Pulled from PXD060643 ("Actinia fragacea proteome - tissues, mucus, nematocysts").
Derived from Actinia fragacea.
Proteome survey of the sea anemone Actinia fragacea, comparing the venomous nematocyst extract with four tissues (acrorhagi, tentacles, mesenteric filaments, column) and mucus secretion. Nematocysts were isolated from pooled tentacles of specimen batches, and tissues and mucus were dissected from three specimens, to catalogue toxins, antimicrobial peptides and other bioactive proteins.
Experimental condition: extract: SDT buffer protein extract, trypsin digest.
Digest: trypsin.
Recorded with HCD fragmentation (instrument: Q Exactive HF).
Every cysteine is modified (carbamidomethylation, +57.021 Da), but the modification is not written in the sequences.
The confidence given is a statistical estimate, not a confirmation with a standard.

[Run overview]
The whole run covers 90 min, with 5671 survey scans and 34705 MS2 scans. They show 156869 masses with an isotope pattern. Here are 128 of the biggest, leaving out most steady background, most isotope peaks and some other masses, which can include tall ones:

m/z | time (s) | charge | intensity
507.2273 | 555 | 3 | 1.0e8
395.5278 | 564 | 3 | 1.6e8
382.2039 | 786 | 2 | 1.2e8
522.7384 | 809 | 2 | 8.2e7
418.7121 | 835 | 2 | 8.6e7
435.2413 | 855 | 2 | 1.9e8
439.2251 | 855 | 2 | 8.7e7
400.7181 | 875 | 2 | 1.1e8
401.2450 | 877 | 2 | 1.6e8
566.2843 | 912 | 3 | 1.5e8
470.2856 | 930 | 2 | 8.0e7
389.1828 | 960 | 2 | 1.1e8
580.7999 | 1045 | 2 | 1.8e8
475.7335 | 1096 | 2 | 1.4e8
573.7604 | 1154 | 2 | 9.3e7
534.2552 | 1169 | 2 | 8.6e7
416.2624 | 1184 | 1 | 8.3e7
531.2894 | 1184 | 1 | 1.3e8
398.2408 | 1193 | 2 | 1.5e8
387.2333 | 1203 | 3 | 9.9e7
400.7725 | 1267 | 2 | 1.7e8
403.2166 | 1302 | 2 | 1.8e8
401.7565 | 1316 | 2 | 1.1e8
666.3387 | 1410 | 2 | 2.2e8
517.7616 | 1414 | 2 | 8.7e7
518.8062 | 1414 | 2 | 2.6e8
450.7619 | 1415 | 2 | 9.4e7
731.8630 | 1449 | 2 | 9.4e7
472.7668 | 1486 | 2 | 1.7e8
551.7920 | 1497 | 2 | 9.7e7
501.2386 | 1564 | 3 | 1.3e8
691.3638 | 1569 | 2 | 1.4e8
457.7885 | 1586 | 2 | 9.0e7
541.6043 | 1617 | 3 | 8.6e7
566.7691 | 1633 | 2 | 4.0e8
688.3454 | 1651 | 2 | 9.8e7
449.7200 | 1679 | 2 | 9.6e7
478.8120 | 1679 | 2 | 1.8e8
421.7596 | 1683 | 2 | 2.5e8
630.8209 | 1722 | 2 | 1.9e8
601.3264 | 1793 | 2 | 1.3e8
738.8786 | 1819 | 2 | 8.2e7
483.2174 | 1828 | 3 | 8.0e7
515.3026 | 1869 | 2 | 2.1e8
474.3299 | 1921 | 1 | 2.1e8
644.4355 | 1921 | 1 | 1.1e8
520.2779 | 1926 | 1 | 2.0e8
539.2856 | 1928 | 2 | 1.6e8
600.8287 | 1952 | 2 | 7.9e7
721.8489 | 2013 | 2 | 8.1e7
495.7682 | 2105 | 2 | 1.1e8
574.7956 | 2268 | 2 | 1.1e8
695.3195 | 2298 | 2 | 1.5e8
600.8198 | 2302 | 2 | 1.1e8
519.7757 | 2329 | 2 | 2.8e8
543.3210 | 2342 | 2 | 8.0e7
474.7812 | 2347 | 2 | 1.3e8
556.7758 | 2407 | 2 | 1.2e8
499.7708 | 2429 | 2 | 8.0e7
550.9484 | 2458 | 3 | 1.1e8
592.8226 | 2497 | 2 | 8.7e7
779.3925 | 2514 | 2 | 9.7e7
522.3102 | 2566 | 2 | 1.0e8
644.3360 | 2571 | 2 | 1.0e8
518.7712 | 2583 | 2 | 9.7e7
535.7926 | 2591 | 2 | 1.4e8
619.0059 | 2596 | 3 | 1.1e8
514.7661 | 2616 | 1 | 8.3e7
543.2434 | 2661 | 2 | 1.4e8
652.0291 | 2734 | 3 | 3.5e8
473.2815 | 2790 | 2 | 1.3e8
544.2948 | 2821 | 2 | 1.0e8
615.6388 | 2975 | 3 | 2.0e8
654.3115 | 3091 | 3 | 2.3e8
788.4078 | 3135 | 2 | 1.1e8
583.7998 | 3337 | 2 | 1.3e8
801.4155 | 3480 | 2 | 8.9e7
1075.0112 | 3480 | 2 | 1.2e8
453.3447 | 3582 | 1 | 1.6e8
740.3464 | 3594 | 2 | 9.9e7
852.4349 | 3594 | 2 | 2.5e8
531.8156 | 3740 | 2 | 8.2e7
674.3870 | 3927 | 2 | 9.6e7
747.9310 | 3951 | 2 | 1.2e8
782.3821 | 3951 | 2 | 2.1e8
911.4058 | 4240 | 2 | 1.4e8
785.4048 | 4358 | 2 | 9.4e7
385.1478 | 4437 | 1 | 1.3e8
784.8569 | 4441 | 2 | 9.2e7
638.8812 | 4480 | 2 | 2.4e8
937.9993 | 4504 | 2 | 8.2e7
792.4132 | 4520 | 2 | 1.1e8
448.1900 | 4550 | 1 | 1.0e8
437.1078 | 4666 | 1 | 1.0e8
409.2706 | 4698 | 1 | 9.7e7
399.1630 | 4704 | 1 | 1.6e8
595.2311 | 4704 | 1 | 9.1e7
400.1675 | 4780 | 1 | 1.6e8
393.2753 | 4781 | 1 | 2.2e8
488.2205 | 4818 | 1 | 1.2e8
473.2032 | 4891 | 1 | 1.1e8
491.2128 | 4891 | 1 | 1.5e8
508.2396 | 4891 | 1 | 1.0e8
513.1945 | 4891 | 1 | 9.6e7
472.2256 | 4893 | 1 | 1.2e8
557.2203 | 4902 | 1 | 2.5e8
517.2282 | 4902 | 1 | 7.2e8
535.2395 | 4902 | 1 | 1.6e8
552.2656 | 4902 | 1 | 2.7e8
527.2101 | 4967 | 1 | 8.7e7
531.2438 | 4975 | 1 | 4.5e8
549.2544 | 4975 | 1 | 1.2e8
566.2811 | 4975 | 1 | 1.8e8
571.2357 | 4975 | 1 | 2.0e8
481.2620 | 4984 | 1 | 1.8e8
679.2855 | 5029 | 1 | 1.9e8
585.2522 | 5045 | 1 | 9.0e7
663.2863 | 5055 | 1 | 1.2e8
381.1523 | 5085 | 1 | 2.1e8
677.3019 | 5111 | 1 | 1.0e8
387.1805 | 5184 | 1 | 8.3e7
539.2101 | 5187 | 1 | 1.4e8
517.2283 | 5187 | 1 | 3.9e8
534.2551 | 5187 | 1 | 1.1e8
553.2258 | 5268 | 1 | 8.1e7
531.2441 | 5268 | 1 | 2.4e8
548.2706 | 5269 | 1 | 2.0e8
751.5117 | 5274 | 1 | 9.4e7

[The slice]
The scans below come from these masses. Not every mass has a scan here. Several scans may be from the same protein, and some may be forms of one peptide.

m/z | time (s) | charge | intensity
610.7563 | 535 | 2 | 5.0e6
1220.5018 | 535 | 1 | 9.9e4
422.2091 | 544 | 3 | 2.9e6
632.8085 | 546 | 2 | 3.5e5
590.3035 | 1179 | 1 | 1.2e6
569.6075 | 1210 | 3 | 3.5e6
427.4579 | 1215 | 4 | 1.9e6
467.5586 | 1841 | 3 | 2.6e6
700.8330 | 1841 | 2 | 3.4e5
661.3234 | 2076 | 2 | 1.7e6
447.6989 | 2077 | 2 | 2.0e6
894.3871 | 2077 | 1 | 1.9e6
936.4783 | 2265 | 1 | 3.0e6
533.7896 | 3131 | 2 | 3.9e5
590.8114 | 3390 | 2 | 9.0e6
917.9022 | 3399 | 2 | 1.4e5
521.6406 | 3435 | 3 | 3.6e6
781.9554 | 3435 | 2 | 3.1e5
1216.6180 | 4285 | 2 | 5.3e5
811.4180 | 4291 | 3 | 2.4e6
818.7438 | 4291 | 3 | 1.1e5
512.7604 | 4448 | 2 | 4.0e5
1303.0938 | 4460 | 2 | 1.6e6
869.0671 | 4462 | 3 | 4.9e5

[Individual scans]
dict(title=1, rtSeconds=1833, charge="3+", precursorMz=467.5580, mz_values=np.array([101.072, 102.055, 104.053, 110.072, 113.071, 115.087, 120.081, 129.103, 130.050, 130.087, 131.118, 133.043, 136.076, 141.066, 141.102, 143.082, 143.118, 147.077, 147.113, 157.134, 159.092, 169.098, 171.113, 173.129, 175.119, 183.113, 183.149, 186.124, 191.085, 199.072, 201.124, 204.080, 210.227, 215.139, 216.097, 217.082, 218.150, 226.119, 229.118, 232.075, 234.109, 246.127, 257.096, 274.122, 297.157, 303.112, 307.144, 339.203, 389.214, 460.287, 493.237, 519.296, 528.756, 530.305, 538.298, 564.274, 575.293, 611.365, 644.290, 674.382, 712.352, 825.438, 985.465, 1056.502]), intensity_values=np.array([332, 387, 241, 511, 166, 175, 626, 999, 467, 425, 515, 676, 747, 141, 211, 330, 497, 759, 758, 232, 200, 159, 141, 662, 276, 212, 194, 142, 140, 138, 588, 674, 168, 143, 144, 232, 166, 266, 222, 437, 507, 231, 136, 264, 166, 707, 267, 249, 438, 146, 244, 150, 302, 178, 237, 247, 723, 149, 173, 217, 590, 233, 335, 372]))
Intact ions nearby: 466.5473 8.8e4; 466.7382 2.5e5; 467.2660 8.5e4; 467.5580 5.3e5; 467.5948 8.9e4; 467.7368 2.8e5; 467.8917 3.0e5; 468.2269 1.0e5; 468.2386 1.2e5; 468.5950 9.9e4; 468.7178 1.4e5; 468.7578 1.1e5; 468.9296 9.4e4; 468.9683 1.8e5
Putative peptide: ICAACLHWGNAK
Estimated confidence: 99%
Not ruled out: none in contention
Source protein: Myosin heavy chain, striated muscle-like isoform X1 (LOC116299520, A0A6P8IE54, Actinia tenebrosa)
Fragment matches: {"y1-H2O": 129.103, "y1": 147.113, "y5": 575.293, "CAA internal": 303.112, "immonium C(cam)": 133.043, "y6": 712.352, "y2-NH3": 201.124, "immonium H": 110.072, "y4": 389.214, "y1-NH3": 130.087, "y9": 1056.502, "y8": 985.465, "y9 2+": 528.756, "b2": 274.122, "y10 2+": 564.274, "y8 2+": 493.237, "y7": 825.438, "a2": 246.127, "immonium W": 159.092, "y11 2+": 644.290, "y2": 218.150}

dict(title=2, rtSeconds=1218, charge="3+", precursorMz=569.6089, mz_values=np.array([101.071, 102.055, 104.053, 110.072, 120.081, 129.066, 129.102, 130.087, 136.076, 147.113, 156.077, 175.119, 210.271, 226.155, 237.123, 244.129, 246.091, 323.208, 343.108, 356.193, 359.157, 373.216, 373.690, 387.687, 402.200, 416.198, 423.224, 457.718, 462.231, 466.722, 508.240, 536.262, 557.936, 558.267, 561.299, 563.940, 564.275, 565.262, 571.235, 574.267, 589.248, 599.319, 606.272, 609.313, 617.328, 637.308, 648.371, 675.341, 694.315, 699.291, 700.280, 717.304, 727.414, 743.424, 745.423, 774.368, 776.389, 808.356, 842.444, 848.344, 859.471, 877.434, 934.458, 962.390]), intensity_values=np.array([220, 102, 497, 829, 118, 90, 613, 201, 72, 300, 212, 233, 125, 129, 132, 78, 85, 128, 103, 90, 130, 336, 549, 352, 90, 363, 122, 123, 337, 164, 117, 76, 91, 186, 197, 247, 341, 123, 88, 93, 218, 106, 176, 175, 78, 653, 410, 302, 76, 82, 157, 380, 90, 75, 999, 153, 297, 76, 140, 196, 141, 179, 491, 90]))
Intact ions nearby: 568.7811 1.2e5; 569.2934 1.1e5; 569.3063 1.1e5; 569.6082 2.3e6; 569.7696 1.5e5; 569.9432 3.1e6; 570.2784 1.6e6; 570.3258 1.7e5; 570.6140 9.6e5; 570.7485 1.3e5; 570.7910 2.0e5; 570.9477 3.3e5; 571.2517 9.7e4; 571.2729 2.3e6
Putative peptide: KDDTEQMNPPKFEK
Estimated confidence: 99%
Not ruled out: none in contention
Source protein: Myosin heavy chain, striated muscle-like isoform X1 (LOC116299520, A0A6P8IE54, Actinia tenebrosa)
Fragment matches: {"y6": 745.423, "y1-H2O": 129.102, "immonium M": 104.053, "y5": 648.371, "b6": 717.304, "y6 2+": 373.216, "y1": 147.113, "immonium Q": 101.071, "b5": 589.248, "y1-NH3": 130.087, "b7": 848.344, "b6-NH3": 700.280, "y7": 859.471, "y7-NH3": 842.444, "b3": 359.157, "PPK internal": 323.208, "y3": 423.224, "immonium F": 120.081, "PPKFE internal": 599.319, "immonium E": 102.055, "y6-H2O": 727.414, "b8": 962.390, "b5-H2O": 571.235, "b6-H2O": 699.291, "b2": 244.129}

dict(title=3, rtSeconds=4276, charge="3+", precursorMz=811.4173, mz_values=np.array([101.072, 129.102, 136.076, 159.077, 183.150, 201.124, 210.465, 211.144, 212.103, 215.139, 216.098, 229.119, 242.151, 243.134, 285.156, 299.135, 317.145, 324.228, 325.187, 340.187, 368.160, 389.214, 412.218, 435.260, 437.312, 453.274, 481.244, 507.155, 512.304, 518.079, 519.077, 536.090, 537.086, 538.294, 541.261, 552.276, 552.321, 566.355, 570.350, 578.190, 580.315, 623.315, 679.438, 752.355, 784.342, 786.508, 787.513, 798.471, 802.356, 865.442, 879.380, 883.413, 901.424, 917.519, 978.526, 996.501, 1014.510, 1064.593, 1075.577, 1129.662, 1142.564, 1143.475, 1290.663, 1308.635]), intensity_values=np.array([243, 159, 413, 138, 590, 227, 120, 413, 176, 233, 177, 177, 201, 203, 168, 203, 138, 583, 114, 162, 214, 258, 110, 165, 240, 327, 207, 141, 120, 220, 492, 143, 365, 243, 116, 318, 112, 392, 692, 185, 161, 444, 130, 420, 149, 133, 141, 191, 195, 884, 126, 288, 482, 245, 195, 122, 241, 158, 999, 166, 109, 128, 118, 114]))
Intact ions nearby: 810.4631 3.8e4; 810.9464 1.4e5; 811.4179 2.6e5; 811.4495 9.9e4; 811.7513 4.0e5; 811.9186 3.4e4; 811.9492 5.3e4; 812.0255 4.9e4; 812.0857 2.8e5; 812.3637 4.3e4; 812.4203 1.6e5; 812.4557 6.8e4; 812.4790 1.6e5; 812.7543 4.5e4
Putative peptide: TGGTLEDQVIQTNPILEAYGNAK
Estimated confidence: 99%
Not ruled out: none in contention
Source protein: Myosin heavy chain, striated muscle-like isoform X1 (LOC116299520, A0A6P8IE54, Actinia tenebrosa)
Fragment matches: {"y10": 1075.577, "y8": 865.442, "PI-CO internal": 183.150, "PIL internal": 324.228, "b9": 901.424, "y6": 623.315, "y7": 752.355, "immonium Y": 136.076, "PI internal": 211.144, "PILE internal": 453.274, "y5": 552.276, "b9-H2O": 883.413, "y4": 389.214, "immonium Q": 101.072, "y10 2+": 538.294, "b10": 1014.510, "TL internal": 215.139, "y2-NH3": 201.124, "LE internal": 243.134, "b4-H2O": 299.135, "IQ internal": 242.151, "y9": 978.526, "b8": 802.356, "b3": 216.098, "NP internal": 212.103, "y1-H2O": 129.102, "b8-H2O": 784.342, "b4": 317.145, "b2": 159.077, "b10-H2O": 996.501, "y12": 1290.663, "b6-H2O": 541.261, "NPI internal": 325.187, "b5-H2O": 412.218, "b11": 1142.564}

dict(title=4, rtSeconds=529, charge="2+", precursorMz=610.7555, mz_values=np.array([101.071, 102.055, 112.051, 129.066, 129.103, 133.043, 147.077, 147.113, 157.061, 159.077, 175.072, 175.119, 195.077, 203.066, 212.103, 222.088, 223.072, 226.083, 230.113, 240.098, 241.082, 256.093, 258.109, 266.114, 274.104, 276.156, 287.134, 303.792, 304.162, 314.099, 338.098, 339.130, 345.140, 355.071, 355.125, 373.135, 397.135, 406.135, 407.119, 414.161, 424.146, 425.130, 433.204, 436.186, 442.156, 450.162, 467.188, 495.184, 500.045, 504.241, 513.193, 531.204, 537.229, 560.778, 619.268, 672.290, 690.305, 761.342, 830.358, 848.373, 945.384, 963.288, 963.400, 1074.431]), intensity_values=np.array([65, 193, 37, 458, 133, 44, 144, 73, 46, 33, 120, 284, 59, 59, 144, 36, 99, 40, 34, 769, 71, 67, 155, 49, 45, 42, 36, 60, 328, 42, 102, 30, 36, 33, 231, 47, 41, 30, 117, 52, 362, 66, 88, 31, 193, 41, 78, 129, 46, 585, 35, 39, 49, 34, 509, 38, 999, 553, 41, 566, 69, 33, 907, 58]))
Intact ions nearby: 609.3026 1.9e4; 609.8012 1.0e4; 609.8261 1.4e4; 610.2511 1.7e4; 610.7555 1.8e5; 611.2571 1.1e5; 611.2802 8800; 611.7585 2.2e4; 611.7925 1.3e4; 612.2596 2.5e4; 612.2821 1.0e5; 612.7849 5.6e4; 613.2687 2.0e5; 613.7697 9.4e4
Putative peptide: EQDSAADAEER
Estimated confidence: 99%
Not ruled out: none in contention
Source protein: Myosin heavy chain, striated muscle-like isoform X1 (LOC116299520, A0A6P8IE54, Actinia tenebrosa)
Fragment matches: {"y6": 690.305, "y9": 963.400, "b2-H2O": 240.098, "y4": 504.241, "y8": 848.373, "y7": 761.342, "y5": 619.268, "y2": 304.162, "y1": 175.119, "b3-H2O": 355.125, "b4-H2O": 442.156, "a1": 102.055, "b2": 258.109, "DS-CO internal": 175.072, "y3": 433.204, "b2-NH3": 241.082, "y9-H2O": 945.384, "DSA-H2O internal": 256.093, "immonium Q": 101.071, "DS internal": 203.066, "y10-NH3": 1074.431, "y10-H2O 2+": 537.229, "b3": 373.135, "DSA internal": 274.104, "y8-H2O": 830.358, "b5": 531.204, "y6-H2O": 672.290, "a3": 345.140, "y2-NH3": 287.134, "b5-H2O": 513.193, "a2": 230.113, "SA internal": 159.077}

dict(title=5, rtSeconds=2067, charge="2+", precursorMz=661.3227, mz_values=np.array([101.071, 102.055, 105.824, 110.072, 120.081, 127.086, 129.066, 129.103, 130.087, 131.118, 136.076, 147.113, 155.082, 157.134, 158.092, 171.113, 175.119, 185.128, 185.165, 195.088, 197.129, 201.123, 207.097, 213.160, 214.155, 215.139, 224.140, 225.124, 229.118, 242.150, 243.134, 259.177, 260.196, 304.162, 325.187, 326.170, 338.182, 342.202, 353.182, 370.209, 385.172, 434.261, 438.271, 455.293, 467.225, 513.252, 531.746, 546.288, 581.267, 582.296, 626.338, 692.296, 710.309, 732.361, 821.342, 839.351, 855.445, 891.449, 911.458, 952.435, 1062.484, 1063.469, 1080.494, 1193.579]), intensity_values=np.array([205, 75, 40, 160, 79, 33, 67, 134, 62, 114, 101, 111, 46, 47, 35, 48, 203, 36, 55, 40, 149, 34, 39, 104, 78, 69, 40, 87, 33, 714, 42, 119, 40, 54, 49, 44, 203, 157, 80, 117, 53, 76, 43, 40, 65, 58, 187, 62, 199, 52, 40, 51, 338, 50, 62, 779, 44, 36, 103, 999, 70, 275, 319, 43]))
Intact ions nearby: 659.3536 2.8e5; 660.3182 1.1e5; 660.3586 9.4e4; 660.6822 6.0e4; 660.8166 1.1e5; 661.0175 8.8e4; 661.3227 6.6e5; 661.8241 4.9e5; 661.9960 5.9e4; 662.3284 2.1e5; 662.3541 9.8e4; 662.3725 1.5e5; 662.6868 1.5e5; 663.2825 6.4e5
Putative peptide: GALQLEENEYR
Estimated confidence: 99%
Not ruled out: none in contention
Source protein: Myosin heavy chain, striated muscle-like isoform X1 (LOC116299520, A0A6P8IE54, Actinia tenebrosa)
Fragment matches: {"y7": 952.435, "y6": 839.351, "b3": 242.150, "y5": 710.309, "y8": 1080.494, "y8-NH3": 1063.469, "a2": 101.071, "y2": 338.182, "y1": 175.119, "y4": 581.267, "y8-H2O 2+": 531.746, "b4": 370.209, "immonium Y": 136.076, "LE-H2O internal": 225.124, "b4-NH3": 353.182, "a3": 214.155, "immonium E": 102.055, "y8-H2O": 1062.484, "LE-CO internal": 215.139, "b2": 129.066, "y3": 467.225, "y6-H2O": 821.342, "y5-H2O": 692.296, "AL-CO internal": 157.134, "y9": 1193.579, "LE internal": 243.134, "b3-H2O": 224.140, "AL internal": 185.128, "y1-NH3": 158.092}

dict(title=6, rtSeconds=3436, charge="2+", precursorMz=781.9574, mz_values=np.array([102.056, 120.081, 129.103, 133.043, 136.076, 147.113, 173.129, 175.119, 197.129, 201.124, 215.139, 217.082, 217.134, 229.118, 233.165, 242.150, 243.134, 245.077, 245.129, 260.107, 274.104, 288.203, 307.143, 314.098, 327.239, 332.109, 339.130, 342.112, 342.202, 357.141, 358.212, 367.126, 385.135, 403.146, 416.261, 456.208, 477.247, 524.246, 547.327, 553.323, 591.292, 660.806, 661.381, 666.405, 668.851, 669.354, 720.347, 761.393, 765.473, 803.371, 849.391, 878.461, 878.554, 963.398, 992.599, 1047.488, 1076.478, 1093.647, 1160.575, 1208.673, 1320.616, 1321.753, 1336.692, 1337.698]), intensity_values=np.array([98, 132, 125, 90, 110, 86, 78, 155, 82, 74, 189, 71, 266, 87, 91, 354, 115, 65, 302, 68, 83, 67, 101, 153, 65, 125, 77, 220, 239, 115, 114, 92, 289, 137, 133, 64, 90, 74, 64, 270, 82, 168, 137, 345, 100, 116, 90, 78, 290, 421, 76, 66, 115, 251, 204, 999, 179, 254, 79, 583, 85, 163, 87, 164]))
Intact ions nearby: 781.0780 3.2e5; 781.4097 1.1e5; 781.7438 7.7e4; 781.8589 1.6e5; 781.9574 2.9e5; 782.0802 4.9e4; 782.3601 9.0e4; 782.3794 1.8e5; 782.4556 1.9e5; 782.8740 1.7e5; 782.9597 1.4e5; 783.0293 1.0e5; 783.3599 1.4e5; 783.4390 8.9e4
Putative peptide: AGIIDTNLVLHQLR
Estimated confidence: 99%
Not ruled out: none in contention
Source protein: Myosin heavy chain, striated muscle-like isoform X1 (LOC116299520, A0A6P8IE54, Actinia tenebrosa)
Fragment matches: {"y10": 1208.673, "b3": 242.150, "y5": 666.405, "y6": 765.473, "y4": 553.323, "y9": 1093.647, "IID internal": 342.202, "y8": 992.599, "y11": 1321.753, "y1": 175.119, "y11 2+": 661.381, "y3": 416.261, "y7": 878.554, "y2": 288.203, "y9 2+": 547.327}

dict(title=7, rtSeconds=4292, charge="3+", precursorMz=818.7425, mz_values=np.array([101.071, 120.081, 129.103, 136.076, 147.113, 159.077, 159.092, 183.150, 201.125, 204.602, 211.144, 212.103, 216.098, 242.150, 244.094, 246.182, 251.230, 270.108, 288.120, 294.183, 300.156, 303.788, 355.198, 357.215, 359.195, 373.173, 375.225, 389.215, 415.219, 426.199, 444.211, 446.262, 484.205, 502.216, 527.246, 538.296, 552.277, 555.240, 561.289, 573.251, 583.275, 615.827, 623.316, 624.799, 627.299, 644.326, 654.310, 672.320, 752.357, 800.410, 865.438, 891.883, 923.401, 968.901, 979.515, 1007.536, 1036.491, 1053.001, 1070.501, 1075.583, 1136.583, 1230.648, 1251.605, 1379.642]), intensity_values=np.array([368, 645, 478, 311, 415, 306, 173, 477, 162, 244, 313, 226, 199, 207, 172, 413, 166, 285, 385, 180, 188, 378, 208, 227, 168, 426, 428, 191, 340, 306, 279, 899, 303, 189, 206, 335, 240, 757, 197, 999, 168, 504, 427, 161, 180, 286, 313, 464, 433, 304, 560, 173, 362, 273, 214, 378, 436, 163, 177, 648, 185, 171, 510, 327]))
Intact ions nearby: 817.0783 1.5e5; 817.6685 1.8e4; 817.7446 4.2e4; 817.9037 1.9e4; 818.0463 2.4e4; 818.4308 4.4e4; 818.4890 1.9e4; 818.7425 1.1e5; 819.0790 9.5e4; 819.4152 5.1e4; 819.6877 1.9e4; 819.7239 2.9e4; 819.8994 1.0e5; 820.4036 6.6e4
Relative to scan 3, the neutral mass is about 21.98 Da heavier. Recurring here: scan 3's b3, y4, y5, y6, y7, y8, y10 and y10 2+. Moved by the same mass: that scan's b9 to 923.401, b10 to 1036.491.
Putative peptide: TGGTLEDQVIQTNPILEAYGNAK with a sodium ion in place of a proton (+21.982 Da) (unlocalised)
Estimated confidence: 90%
Not ruled out: none in contention
Source protein: Myosin heavy chain, striated muscle-like isoform X1 (LOC116299520, A0A6P8IE54, Actinia tenebrosa)
Fragment matches: {"y10": 1075.583, "y8": 865.438, "y1-H2O": 129.103, "b10": 1036.491, "y7": 752.357, "y6": 623.316, "y1": 147.113, "immonium Q": 101.071, "b9": 923.401, "y10 2+": 538.296, "b13": 1379.642, "immonium Y": 136.076, "b2": 159.077, "y5": 552.277, "b3": 216.098, "y4": 389.215, "y2-NH3": 201.125}

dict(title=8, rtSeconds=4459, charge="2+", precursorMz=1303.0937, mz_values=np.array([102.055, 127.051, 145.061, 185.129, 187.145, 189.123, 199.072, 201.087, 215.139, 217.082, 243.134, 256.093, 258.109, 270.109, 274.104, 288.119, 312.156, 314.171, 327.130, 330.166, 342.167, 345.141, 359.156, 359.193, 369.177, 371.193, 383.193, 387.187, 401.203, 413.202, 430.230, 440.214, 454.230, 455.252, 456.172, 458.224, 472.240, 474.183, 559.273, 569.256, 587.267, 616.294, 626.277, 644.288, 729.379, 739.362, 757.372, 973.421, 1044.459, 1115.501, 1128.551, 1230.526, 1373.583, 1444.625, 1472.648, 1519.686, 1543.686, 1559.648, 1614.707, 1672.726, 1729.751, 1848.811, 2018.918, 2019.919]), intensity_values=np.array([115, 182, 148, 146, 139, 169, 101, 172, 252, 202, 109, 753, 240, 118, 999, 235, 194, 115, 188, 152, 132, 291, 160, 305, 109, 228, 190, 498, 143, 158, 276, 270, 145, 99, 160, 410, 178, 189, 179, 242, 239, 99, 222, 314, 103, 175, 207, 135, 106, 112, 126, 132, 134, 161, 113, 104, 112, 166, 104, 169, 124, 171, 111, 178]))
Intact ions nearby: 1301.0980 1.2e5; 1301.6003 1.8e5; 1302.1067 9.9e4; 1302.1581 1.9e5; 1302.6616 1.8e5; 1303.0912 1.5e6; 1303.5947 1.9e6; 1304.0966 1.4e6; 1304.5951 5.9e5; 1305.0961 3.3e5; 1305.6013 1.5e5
Putative peptide: GSEIAEGIDDVDEFHTTELAADTLG
Estimated confidence: 99%
Not ruled out: none in contention
Source protein: Myosin heavy chain, striated muscle-like isoform X1 (LOC116299520, A0A6P8IE54, Actinia tenebrosa)
Fragment matches: {"b3": 274.104, "b3-H2O": 256.093, "b4": 387.187, "b5": 458.224, "b7": 644.288, "a4": 359.193, "a5": 430.230, "b5-H2O": 440.214, "TL internal": 215.139, "b6-H2O": 569.256, "AEG internal": 258.109, "b6": 587.267, "ADT internal": 288.119, "IAEG internal": 371.193, "b7-H2O": 626.277, "b8": 757.372, "SE internal": 217.082, "SEI-H2O internal": 312.156, "b2-H2O": 127.051, "a6": 559.273, "y19 isotope": 2019.919, "b8-H2O": 739.362, "AE internal": 201.087, "y17": 1848.811, "y2": 189.123, "AADT internal": 359.156, "SEI internal": 330.166, "b2": 145.061, "IA internal": 185.129, "SEIA internal": 401.203, "TL-CO internal": 187.145, "b18 2+": 973.421, "y11": 1128.551, "ADT-H2O internal": 270.109, "EIA internal": 314.171, "immonium E": 102.055, "y19": 2018.918, "EI internal": 243.134, "b4-H2O": 369.177, "y14": 1519.686, "a8": 729.379, "SE-H2O internal": 199.072, "a7": 616.294}

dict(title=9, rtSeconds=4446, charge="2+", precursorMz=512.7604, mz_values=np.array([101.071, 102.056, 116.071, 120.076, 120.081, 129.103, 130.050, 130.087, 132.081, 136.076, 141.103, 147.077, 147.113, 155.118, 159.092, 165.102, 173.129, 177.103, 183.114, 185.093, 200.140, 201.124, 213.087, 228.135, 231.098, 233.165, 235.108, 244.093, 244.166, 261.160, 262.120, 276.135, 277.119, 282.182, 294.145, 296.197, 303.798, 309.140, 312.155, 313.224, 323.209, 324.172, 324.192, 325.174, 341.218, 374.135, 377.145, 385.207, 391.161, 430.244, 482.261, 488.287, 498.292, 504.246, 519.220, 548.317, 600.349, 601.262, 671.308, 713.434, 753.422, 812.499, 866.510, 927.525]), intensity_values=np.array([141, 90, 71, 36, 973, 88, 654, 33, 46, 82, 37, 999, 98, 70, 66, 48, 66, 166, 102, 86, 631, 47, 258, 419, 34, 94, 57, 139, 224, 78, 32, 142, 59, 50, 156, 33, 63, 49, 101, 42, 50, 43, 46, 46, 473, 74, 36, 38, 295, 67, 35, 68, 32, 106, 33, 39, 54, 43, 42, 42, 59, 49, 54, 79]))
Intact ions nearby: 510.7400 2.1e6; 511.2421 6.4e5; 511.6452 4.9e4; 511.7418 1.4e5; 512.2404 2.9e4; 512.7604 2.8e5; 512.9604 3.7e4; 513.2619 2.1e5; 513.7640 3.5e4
Putative peptide: NLLFQDFQ
Estimated confidence: 98%
Not ruled out: none in contention
Source protein: Myosin heavy chain, striated muscle-like isoform X1 (LOC116299520, A0A6P8IE54, Actinia tenebrosa)
Fragment matches: {"y1": 147.077, "immonium F": 120.081, "y1-NH3": 130.050, "a2": 200.140, "b3": 341.218, "b2": 228.135, "y3-H2O": 391.161, "y2": 294.145, "y2-H2O": 276.135, "immonium Q": 101.071, "QD internal": 244.093, "prec-NH3 2+": 504.246, "LF-CO internal": 233.165, "LF internal": 261.160, "b4": 488.287, "y2-NH3": 277.119, "b3-H2O": 323.209, "b3-NH3": 324.192, "a3": 313.224, "y4-H2O": 519.220}

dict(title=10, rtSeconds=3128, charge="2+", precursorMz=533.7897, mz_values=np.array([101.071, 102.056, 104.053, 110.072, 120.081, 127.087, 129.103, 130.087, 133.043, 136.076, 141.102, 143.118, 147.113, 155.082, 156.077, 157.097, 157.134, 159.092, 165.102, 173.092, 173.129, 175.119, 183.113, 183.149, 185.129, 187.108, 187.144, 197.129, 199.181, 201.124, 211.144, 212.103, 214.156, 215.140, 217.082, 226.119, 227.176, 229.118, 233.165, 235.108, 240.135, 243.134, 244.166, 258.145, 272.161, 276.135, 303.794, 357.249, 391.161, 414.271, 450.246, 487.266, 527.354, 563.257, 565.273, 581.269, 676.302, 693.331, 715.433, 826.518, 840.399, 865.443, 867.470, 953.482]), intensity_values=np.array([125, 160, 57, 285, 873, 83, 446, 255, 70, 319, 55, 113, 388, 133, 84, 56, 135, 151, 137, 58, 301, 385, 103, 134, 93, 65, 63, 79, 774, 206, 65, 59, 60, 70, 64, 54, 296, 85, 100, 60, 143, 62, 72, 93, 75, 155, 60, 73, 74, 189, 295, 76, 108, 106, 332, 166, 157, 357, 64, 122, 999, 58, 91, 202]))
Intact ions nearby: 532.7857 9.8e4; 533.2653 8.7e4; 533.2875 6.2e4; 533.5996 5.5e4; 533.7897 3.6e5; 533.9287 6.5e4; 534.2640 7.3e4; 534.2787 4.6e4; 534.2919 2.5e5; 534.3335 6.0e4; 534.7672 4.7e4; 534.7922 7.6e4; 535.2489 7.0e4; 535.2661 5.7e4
Putative peptide: LLFQDFQR
Estimated confidence: 99%
Not ruled out: none in contention
Source protein: Myosin heavy chain, striated muscle-like isoform X1 (LOC116299520, A0A6P8IE54, Actinia tenebrosa)
Fragment matches: {"y6": 840.399, "immonium F": 120.081, "a2": 199.181, "y1": 175.119, "y5": 693.331, "y4": 565.273, "b2": 227.176, "y3": 450.246, "y7": 953.482, "y5-NH3": 676.302, "FQ internal": 276.135, "immonium Q": 101.071, "FQD internal": 391.161}

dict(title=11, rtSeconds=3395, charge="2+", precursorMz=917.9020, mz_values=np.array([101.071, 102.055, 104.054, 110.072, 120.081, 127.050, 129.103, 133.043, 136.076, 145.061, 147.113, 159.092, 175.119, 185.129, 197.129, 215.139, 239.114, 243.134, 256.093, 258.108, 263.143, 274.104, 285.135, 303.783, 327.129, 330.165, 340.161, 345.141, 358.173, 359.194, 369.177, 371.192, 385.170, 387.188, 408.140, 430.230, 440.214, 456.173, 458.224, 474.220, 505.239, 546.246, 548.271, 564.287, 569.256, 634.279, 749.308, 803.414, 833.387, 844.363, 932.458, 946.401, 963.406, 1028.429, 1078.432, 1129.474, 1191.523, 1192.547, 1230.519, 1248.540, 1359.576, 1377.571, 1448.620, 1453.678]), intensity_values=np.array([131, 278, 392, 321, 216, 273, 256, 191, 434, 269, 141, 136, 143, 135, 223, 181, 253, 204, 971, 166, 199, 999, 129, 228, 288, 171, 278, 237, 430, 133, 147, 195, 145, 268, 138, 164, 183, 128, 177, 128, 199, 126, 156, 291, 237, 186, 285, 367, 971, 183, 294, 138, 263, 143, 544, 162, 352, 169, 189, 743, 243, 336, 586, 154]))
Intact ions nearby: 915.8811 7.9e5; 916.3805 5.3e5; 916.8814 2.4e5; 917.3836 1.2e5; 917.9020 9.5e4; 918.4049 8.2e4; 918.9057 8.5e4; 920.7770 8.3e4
Relative to scan 8, this peptide measures about 770.38 Da lighter. The peaks in common include that scan's b2, b3, b4 and b5. Shifted by that mass: scan 8's y11 to 358.173 (y3 here), y14 to 749.308 (y6 here), y17 to 1078.432 (y9 here), y19 to 1248.540 (y11 here).
Putative peptide: GSEIAEGIDDVDEFHTT
Estimated confidence: 99%
Not ruled out: none in contention
Source protein: Myosin heavy chain, striated muscle-like isoform X1 (LOC116299520, A0A6P8IE54, Actinia tenebrosa)
Fragment matches: {"b3": 274.104, "b3-H2O": 256.093, "y11": 1248.540, "y13": 1448.620, "y9": 1078.432, "y3": 358.173, "y10": 1191.523, "y12": 1377.571, "immonium H": 110.072, "y6": 749.308, "y1-H2O": 102.055, "y3-H2O": 340.161, "b2-H2O": 127.050, "b2": 145.061, "b4": 387.188, "y8": 963.406, "HT internal": 239.114, "y12-H2O": 1359.576, "b6-H2O": 569.256, "immonium F": 120.081, "EI internal": 243.134, "y4": 505.239, "IAEG internal": 371.192, "y11-H2O": 1230.519, "y5": 634.279, "b5-H2O": 440.214, "EI-CO internal": 215.139, "b5": 458.224, "SEI internal": 330.165, "AEG internal": 258.108, "a5": 430.230, "b4-H2O": 369.177, "IA internal": 185.129, "a4": 359.194, "FH internal": 285.135}

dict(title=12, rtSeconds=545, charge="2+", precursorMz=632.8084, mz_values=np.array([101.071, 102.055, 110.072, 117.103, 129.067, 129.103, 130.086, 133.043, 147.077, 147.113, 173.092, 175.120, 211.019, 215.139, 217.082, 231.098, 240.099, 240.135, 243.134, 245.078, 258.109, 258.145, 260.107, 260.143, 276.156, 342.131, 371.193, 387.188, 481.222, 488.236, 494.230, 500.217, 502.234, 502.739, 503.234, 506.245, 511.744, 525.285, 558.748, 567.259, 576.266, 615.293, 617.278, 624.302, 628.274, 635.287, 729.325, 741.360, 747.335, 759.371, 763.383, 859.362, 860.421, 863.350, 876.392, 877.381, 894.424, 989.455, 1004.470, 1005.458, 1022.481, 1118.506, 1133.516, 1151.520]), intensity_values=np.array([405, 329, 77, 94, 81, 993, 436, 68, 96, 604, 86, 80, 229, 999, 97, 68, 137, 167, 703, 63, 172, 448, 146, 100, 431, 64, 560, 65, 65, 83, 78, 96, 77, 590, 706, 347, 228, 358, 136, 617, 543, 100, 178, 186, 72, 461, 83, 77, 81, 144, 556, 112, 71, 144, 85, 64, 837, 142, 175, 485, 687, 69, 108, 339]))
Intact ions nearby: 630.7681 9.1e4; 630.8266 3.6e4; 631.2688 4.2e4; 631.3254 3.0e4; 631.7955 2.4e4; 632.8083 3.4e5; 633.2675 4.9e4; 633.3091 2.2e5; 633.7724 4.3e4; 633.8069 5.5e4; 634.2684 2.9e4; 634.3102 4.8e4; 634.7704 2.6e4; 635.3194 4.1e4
Putative peptide: IEQMKETEEK
Estimated confidence: 99%
Not ruled out: none in contention
Source protein: Myosin heavy chain, striated muscle-like isoform X1 (LOC116299520, A0A6P8IE54, Actinia tenebrosa)
Fragment matches: {"a2": 215.139, "y1-H2O": 129.103, "y7": 894.424, "y8-NH3 2+": 503.234, "b2": 243.134, "y8": 1022.481, "y9-H2O 2+": 567.259, "y1": 147.113, "y8-H2O 2+": 502.739, "b3": 371.193, "y6": 763.383, "y9 2+": 576.266, "y8-NH3": 1005.458, "y5": 635.287, "y2-H2O": 258.145, "y1-NH3": 130.086, "y2": 276.156, "immonium Q": 101.071, "y4": 506.245, "y9": 1151.520, "immonium E": 102.055, "y8 2+": 511.744, "y5-H2O": 617.278, "y8-H2O": 1004.470, "EQ internal": 258.109, "QM internal": 260.107, "b6": 759.371, "b8": 989.455, "EQ-H2O internal": 240.099, "y9-H2O": 1133.516, "MK internal": 260.143, "y4-H2O": 488.236, "b4": 502.234, "b6-H2O": 741.360, "b7": 860.421, "b9": 1118.506, "ET internal": 231.098, "y3-H2O": 387.188}

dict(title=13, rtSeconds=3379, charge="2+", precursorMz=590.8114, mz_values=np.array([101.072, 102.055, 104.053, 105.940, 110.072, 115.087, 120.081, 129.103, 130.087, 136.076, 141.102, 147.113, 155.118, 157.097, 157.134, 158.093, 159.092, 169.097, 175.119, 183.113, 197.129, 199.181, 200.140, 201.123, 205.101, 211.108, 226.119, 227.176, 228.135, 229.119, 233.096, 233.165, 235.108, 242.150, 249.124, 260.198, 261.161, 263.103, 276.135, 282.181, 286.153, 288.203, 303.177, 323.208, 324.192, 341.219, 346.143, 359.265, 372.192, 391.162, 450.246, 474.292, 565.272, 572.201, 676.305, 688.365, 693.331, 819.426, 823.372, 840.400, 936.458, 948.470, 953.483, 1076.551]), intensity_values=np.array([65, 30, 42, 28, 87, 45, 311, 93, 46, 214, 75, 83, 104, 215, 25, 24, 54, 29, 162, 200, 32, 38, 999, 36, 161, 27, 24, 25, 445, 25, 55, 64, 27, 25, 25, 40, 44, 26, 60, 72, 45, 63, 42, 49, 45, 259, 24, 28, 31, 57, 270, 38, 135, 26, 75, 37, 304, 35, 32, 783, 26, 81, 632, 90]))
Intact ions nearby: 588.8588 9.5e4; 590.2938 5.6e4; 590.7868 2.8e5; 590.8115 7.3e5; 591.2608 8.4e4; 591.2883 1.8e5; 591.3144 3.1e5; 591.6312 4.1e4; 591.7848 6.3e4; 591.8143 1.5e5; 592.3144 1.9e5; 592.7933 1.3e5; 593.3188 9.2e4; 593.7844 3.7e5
Compared with scan 10, this peptide measures about 114.04 Da heavier. The peaks in common include scan 10's y1, y3, y4, y5, y6 and y7. Moved by the same mass: scan 10's b2 to 341.219 (b3 here).
Putative peptide: NLLFQDFQR
Estimated confidence: 99%
Not ruled out: none in contention
Source protein: Myosin heavy chain, striated muscle-like isoform X1 (LOC116299520, A0A6P8IE54, Actinia tenebrosa)
Fragment matches: {"a2": 200.140, "y6": 840.400, "y7": 953.483, "b2": 228.135, "immonium F": 120.081, "y5": 693.331, "y3": 450.246, "b3": 341.219, "y1": 175.119, "y4": 565.272, "y5-NH3": 676.305, "immonium Q": 101.072, "LF-CO internal": 233.165, "FQ internal": 276.135, "FQD internal": 391.162, "b3-H2O": 323.208, "y2-NH3": 286.153, "b3-NH3": 324.192, "LF internal": 261.161, "y2": 303.177, "LL-CO internal": 199.181, "y6-NH3": 823.372, "b2-NH3": 211.108, "DF-CO internal": 235.108, "y7-NH3": 936.458, "DF internal": 263.103, "LL internal": 227.176, "y1-NH3": 158.093}
Probably mixed in: TMEDMVDVLK (2+), giving y1 147.113, b2 233.096, y2 260.198, y3 359.265, y4 474.292, y7 819.426, y8 948.470

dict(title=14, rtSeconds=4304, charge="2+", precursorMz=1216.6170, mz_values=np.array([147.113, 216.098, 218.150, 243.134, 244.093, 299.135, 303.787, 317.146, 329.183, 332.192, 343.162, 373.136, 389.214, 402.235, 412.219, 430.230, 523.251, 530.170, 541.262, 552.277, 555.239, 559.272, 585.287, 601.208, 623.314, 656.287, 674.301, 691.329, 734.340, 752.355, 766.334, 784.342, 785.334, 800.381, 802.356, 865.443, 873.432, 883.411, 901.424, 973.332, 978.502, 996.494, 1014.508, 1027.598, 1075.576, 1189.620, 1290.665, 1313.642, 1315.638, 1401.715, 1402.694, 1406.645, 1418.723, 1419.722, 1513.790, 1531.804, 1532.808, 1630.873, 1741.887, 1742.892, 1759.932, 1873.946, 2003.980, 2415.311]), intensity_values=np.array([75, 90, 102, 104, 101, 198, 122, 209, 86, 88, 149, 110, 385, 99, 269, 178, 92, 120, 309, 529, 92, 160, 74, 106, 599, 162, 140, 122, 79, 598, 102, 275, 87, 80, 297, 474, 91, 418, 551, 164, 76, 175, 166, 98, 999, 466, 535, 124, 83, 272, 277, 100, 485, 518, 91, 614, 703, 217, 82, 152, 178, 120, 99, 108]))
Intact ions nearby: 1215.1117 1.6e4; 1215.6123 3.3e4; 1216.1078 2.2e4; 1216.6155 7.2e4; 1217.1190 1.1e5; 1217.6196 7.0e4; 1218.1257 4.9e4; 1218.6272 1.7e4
Same neutral mass as scan 3, at another charge and at about the same time. Recurring here: scan 3's b10, y4, y5, y6, y7, y8, y10 and y12.
Putative peptide: TGGTLEDQVIQTNPILEAYGNAK
Estimated confidence: 99%
Not ruled out: none in contention
Source protein: Myosin heavy chain, striated muscle-like isoform X1 (LOC116299520, A0A6P8IE54, Actinia tenebrosa)
Fragment matches: {"y10": 1075.576, "y14 isotope": 1532.808, "y14": 1531.804, "y6": 623.314, "y7": 752.355, "b9": 901.424, "y12": 1290.665, "y5": 552.277, "y13 isotope": 1419.722, "y13": 1418.723, "y8": 865.443, "y11": 1189.620, "b9-H2O": 883.411, "y4": 389.214, "b6-H2O": 541.262, "b8": 802.356, "b8-H2O": 784.342, "b5-H2O": 412.219, "y15": 1630.873, "b4": 317.146, "b4-H2O": 299.135, "b5": 430.230, "b10-H2O": 996.494, "b10": 1014.508, "b7-H2O": 656.287, "b6": 559.272, "DQV internal": 343.162, "b7": 674.301, "y17": 1873.946, "EDQ internal": 373.136, "LE internal": 243.134, "y2": 218.150, "DQ internal": 244.093, "a5": 402.235, "a9": 873.432, "y14-H2O": 1513.790, "b3": 216.098, "y3": 332.192, "b8-NH3": 785.334, "GGTL internal": 329.183, "y7-H2O": 734.340, "y1": 147.113}

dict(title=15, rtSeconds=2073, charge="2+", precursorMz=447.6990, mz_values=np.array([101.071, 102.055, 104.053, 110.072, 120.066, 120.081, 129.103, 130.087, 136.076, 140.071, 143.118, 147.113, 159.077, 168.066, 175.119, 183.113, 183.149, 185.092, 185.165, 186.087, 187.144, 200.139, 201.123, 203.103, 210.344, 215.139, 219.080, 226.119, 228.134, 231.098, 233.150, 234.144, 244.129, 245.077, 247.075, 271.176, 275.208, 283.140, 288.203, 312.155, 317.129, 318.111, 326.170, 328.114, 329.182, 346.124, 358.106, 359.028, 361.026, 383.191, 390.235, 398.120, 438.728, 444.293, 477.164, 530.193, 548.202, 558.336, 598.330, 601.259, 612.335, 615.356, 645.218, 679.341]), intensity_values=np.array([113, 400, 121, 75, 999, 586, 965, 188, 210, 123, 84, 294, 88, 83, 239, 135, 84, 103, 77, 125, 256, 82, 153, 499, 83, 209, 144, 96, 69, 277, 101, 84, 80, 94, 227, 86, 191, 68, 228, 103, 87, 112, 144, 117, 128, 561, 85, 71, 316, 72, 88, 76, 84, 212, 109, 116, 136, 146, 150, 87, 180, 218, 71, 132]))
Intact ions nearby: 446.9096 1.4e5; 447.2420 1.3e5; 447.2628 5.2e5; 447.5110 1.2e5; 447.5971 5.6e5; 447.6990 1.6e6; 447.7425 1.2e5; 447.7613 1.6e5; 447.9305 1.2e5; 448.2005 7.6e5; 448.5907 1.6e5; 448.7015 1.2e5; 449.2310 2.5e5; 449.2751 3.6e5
Putative peptide: TEDMANLT
Estimated confidence: 99%
Not ruled out: none in contention
Source protein: Myosin heavy chain, striated muscle-like isoform X1 (LOC116299520, A0A6P8IE54, Actinia tenebrosa)
Fragment matches: {"y1": 120.066, "b3": 346.124, "a2": 203.103, "y1-H2O": 102.055, "b2": 231.098, "y2-H2O": 215.139, "b5": 548.202, "y3-H2O": 329.182, "immonium M": 104.053, "b3-H2O": 328.114, "b5-H2O": 530.193, "DMA internal": 318.111, "b4": 477.164, "y2": 233.150, "MAN internal": 317.129, "b6-NH3": 645.218}

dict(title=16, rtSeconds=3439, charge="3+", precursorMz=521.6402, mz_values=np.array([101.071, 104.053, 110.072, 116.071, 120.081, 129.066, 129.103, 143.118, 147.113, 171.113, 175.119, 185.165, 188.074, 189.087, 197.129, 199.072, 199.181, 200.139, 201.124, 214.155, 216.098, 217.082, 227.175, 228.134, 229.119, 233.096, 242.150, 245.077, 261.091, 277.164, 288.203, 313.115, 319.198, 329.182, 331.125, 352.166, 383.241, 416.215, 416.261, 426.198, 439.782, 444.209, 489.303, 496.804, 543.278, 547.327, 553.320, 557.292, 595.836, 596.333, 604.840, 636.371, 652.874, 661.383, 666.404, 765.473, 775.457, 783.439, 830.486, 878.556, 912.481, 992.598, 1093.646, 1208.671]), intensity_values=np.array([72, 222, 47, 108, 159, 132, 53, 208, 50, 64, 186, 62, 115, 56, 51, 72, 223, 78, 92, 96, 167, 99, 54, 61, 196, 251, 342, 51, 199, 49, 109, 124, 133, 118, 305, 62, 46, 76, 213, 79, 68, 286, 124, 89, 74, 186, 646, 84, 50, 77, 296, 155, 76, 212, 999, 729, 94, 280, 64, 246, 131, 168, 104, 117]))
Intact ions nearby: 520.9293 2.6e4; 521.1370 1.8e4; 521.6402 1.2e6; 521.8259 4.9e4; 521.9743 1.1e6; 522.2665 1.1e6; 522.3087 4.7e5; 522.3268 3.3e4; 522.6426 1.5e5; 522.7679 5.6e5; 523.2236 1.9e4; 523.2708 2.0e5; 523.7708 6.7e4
The same neutral mass as scan 6, in a different charge state and at about the same time. Recurring here: scan 6's y5, y6, y7, y8, y9, y9 2+, y10 and y11 2+.
Putative peptide: AGIIDTNLVLHQLR
Estimated confidence: 99%
Not ruled out: none in contention
Source protein: Myosin heavy chain, striated muscle-like isoform X1 (LOC116299520, A0A6P8IE54, Actinia tenebrosa)
Fragment matches: {"y5": 666.404, "y6": 765.473, "y4": 553.320, "b3": 242.150, "DTN internal": 331.125, "y10 2+": 604.840, "IDTN internal": 444.209, "y7": 878.556, "II-CO internal": 199.181, "y3": 416.261, "y11 2+": 661.383, "GI-CO internal": 143.118, "ID internal": 229.119, "y1": 175.119, "y9 2+": 547.327, "y8": 992.598, "TN internal": 216.098, "b2": 129.066, "DTN-H2O internal": 313.115, "TNL internal": 329.182, "y10": 1208.671, "y2": 288.203, "y9": 1093.646, "DT internal": 217.082, "a3": 214.155, "ID-CO internal": 201.124, "y8 2+": 496.804, "NL-CO internal": 200.139, "y10-NH3 2+": 596.333, "y11-NH3 2+": 652.874, "a2": 101.071, "DT-H2O internal": 199.072, "y7 2+": 439.782, "GI internal": 171.113, "NL internal": 228.134, "DT-CO internal": 189.087, "II internal": 227.175, "y10-H2O 2+": 595.836, "y4 2+": 277.164, "immonium H": 110.072, "y6 2+": 383.241}

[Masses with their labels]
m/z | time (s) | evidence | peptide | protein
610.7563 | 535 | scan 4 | EQDSAADAEER | Myosin heavy chain, striated muscle-like isoform X1 (A0A6P8IE54)
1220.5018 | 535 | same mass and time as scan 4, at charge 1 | EQDSAADAEER | Myosin heavy chain, striated muscle-like isoform X1 (A0A6P8IE54)
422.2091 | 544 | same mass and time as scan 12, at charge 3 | IEQMKETEEK | Myosin heavy chain, striated muscle-like isoform X1 (A0A6P8IE54)
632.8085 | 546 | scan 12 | IEQMKETEEK | Myosin heavy chain, striated muscle-like isoform X1 (A0A6P8IE54)
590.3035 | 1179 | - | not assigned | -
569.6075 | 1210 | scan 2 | KDDTEQMNPPKFEK | Myosin heavy chain, striated muscle-like isoform X1 (A0A6P8IE54)
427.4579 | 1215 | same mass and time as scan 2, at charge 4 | KDDTEQMNPPKFEK | Myosin heavy chain, striated muscle-like isoform X1 (A0A6P8IE54)
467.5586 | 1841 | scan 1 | ICAACLHWGNAK | Myosin heavy chain, striated muscle-like isoform X1 (A0A6P8IE54)
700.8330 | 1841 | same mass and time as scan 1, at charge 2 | ICAACLHWGNAK | Myosin heavy chain, striated muscle-like isoform X1 (A0A6P8IE54)
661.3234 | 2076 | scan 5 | GALQLEENEYR | Myosin heavy chain, striated muscle-like isoform X1 (A0A6P8IE54)
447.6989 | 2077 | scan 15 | TEDMANLT | Myosin heavy chain, striated muscle-like isoform X1 (A0A6P8IE54)
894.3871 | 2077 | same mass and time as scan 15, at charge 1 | TEDMANLT | Myosin heavy chain, striated muscle-like isoform X1 (A0A6P8IE54)
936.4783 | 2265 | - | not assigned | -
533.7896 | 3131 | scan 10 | LLFQDFQR | Myosin heavy chain, striated muscle-like isoform X1 (A0A6P8IE54)
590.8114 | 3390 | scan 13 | NLLFQDFQR | Myosin heavy chain, striated muscle-like isoform X1 (A0A6P8IE54)
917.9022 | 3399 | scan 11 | GSEIAEGIDDVDEFHTT | Myosin heavy chain, striated muscle-like isoform X1 (A0A6P8IE54)
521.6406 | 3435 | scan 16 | AGIIDTNLVLHQLR | Myosin heavy chain, striated muscle-like isoform X1 (A0A6P8IE54)
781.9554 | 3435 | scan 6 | AGIIDTNLVLHQLR | Myosin heavy chain, striated muscle-like isoform X1 (A0A6P8IE54)
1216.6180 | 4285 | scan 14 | TGGTLEDQVIQTNPILEAYGNAK | Myosin heavy chain, striated muscle-like isoform X1 (A0A6P8IE54)
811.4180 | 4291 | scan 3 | TGGTLEDQVIQTNPILEAYGNAK | Myosin heavy chain, striated muscle-like isoform X1 (A0A6P8IE54)
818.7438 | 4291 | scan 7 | TGGTLEDQVIQTNPILEAYGNAK and a sodium ion in place of a proton (+21.982 Da), position not fixed by the fragments | Myosin heavy chain, striated muscle-like isoform X1 (A0A6P8IE54)
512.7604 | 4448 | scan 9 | NLLFQDFQ | Myosin heavy chain, striated muscle-like isoform X1 (A0A6P8IE54)
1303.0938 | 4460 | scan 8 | GSEIAEGIDDVDEFHTTELAADTLG | Myosin heavy chain, striated muscle-like isoform X1 (A0A6P8IE54)
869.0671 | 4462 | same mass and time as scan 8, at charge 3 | GSEIAEGIDDVDEFHTTELAADTLG | Myosin heavy chain, striated muscle-like isoform X1 (A0A6P8IE54)

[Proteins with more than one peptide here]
- Scans 1, 2, 3, 4, 5, 6, 7, 8, 9, 10, 11, 12, 13, 14, 15 and 16: 13 peptides of Myosin heavy chain, striated muscle-like isoform X1 (LOC116299520, A0A6P8IE54, Actinia tenebrosa). These scans cover residues 68-89, 208-230, 313-337, 349-360, 672-685, 737-747, 843-852 and 875-894 of its 1948 residues.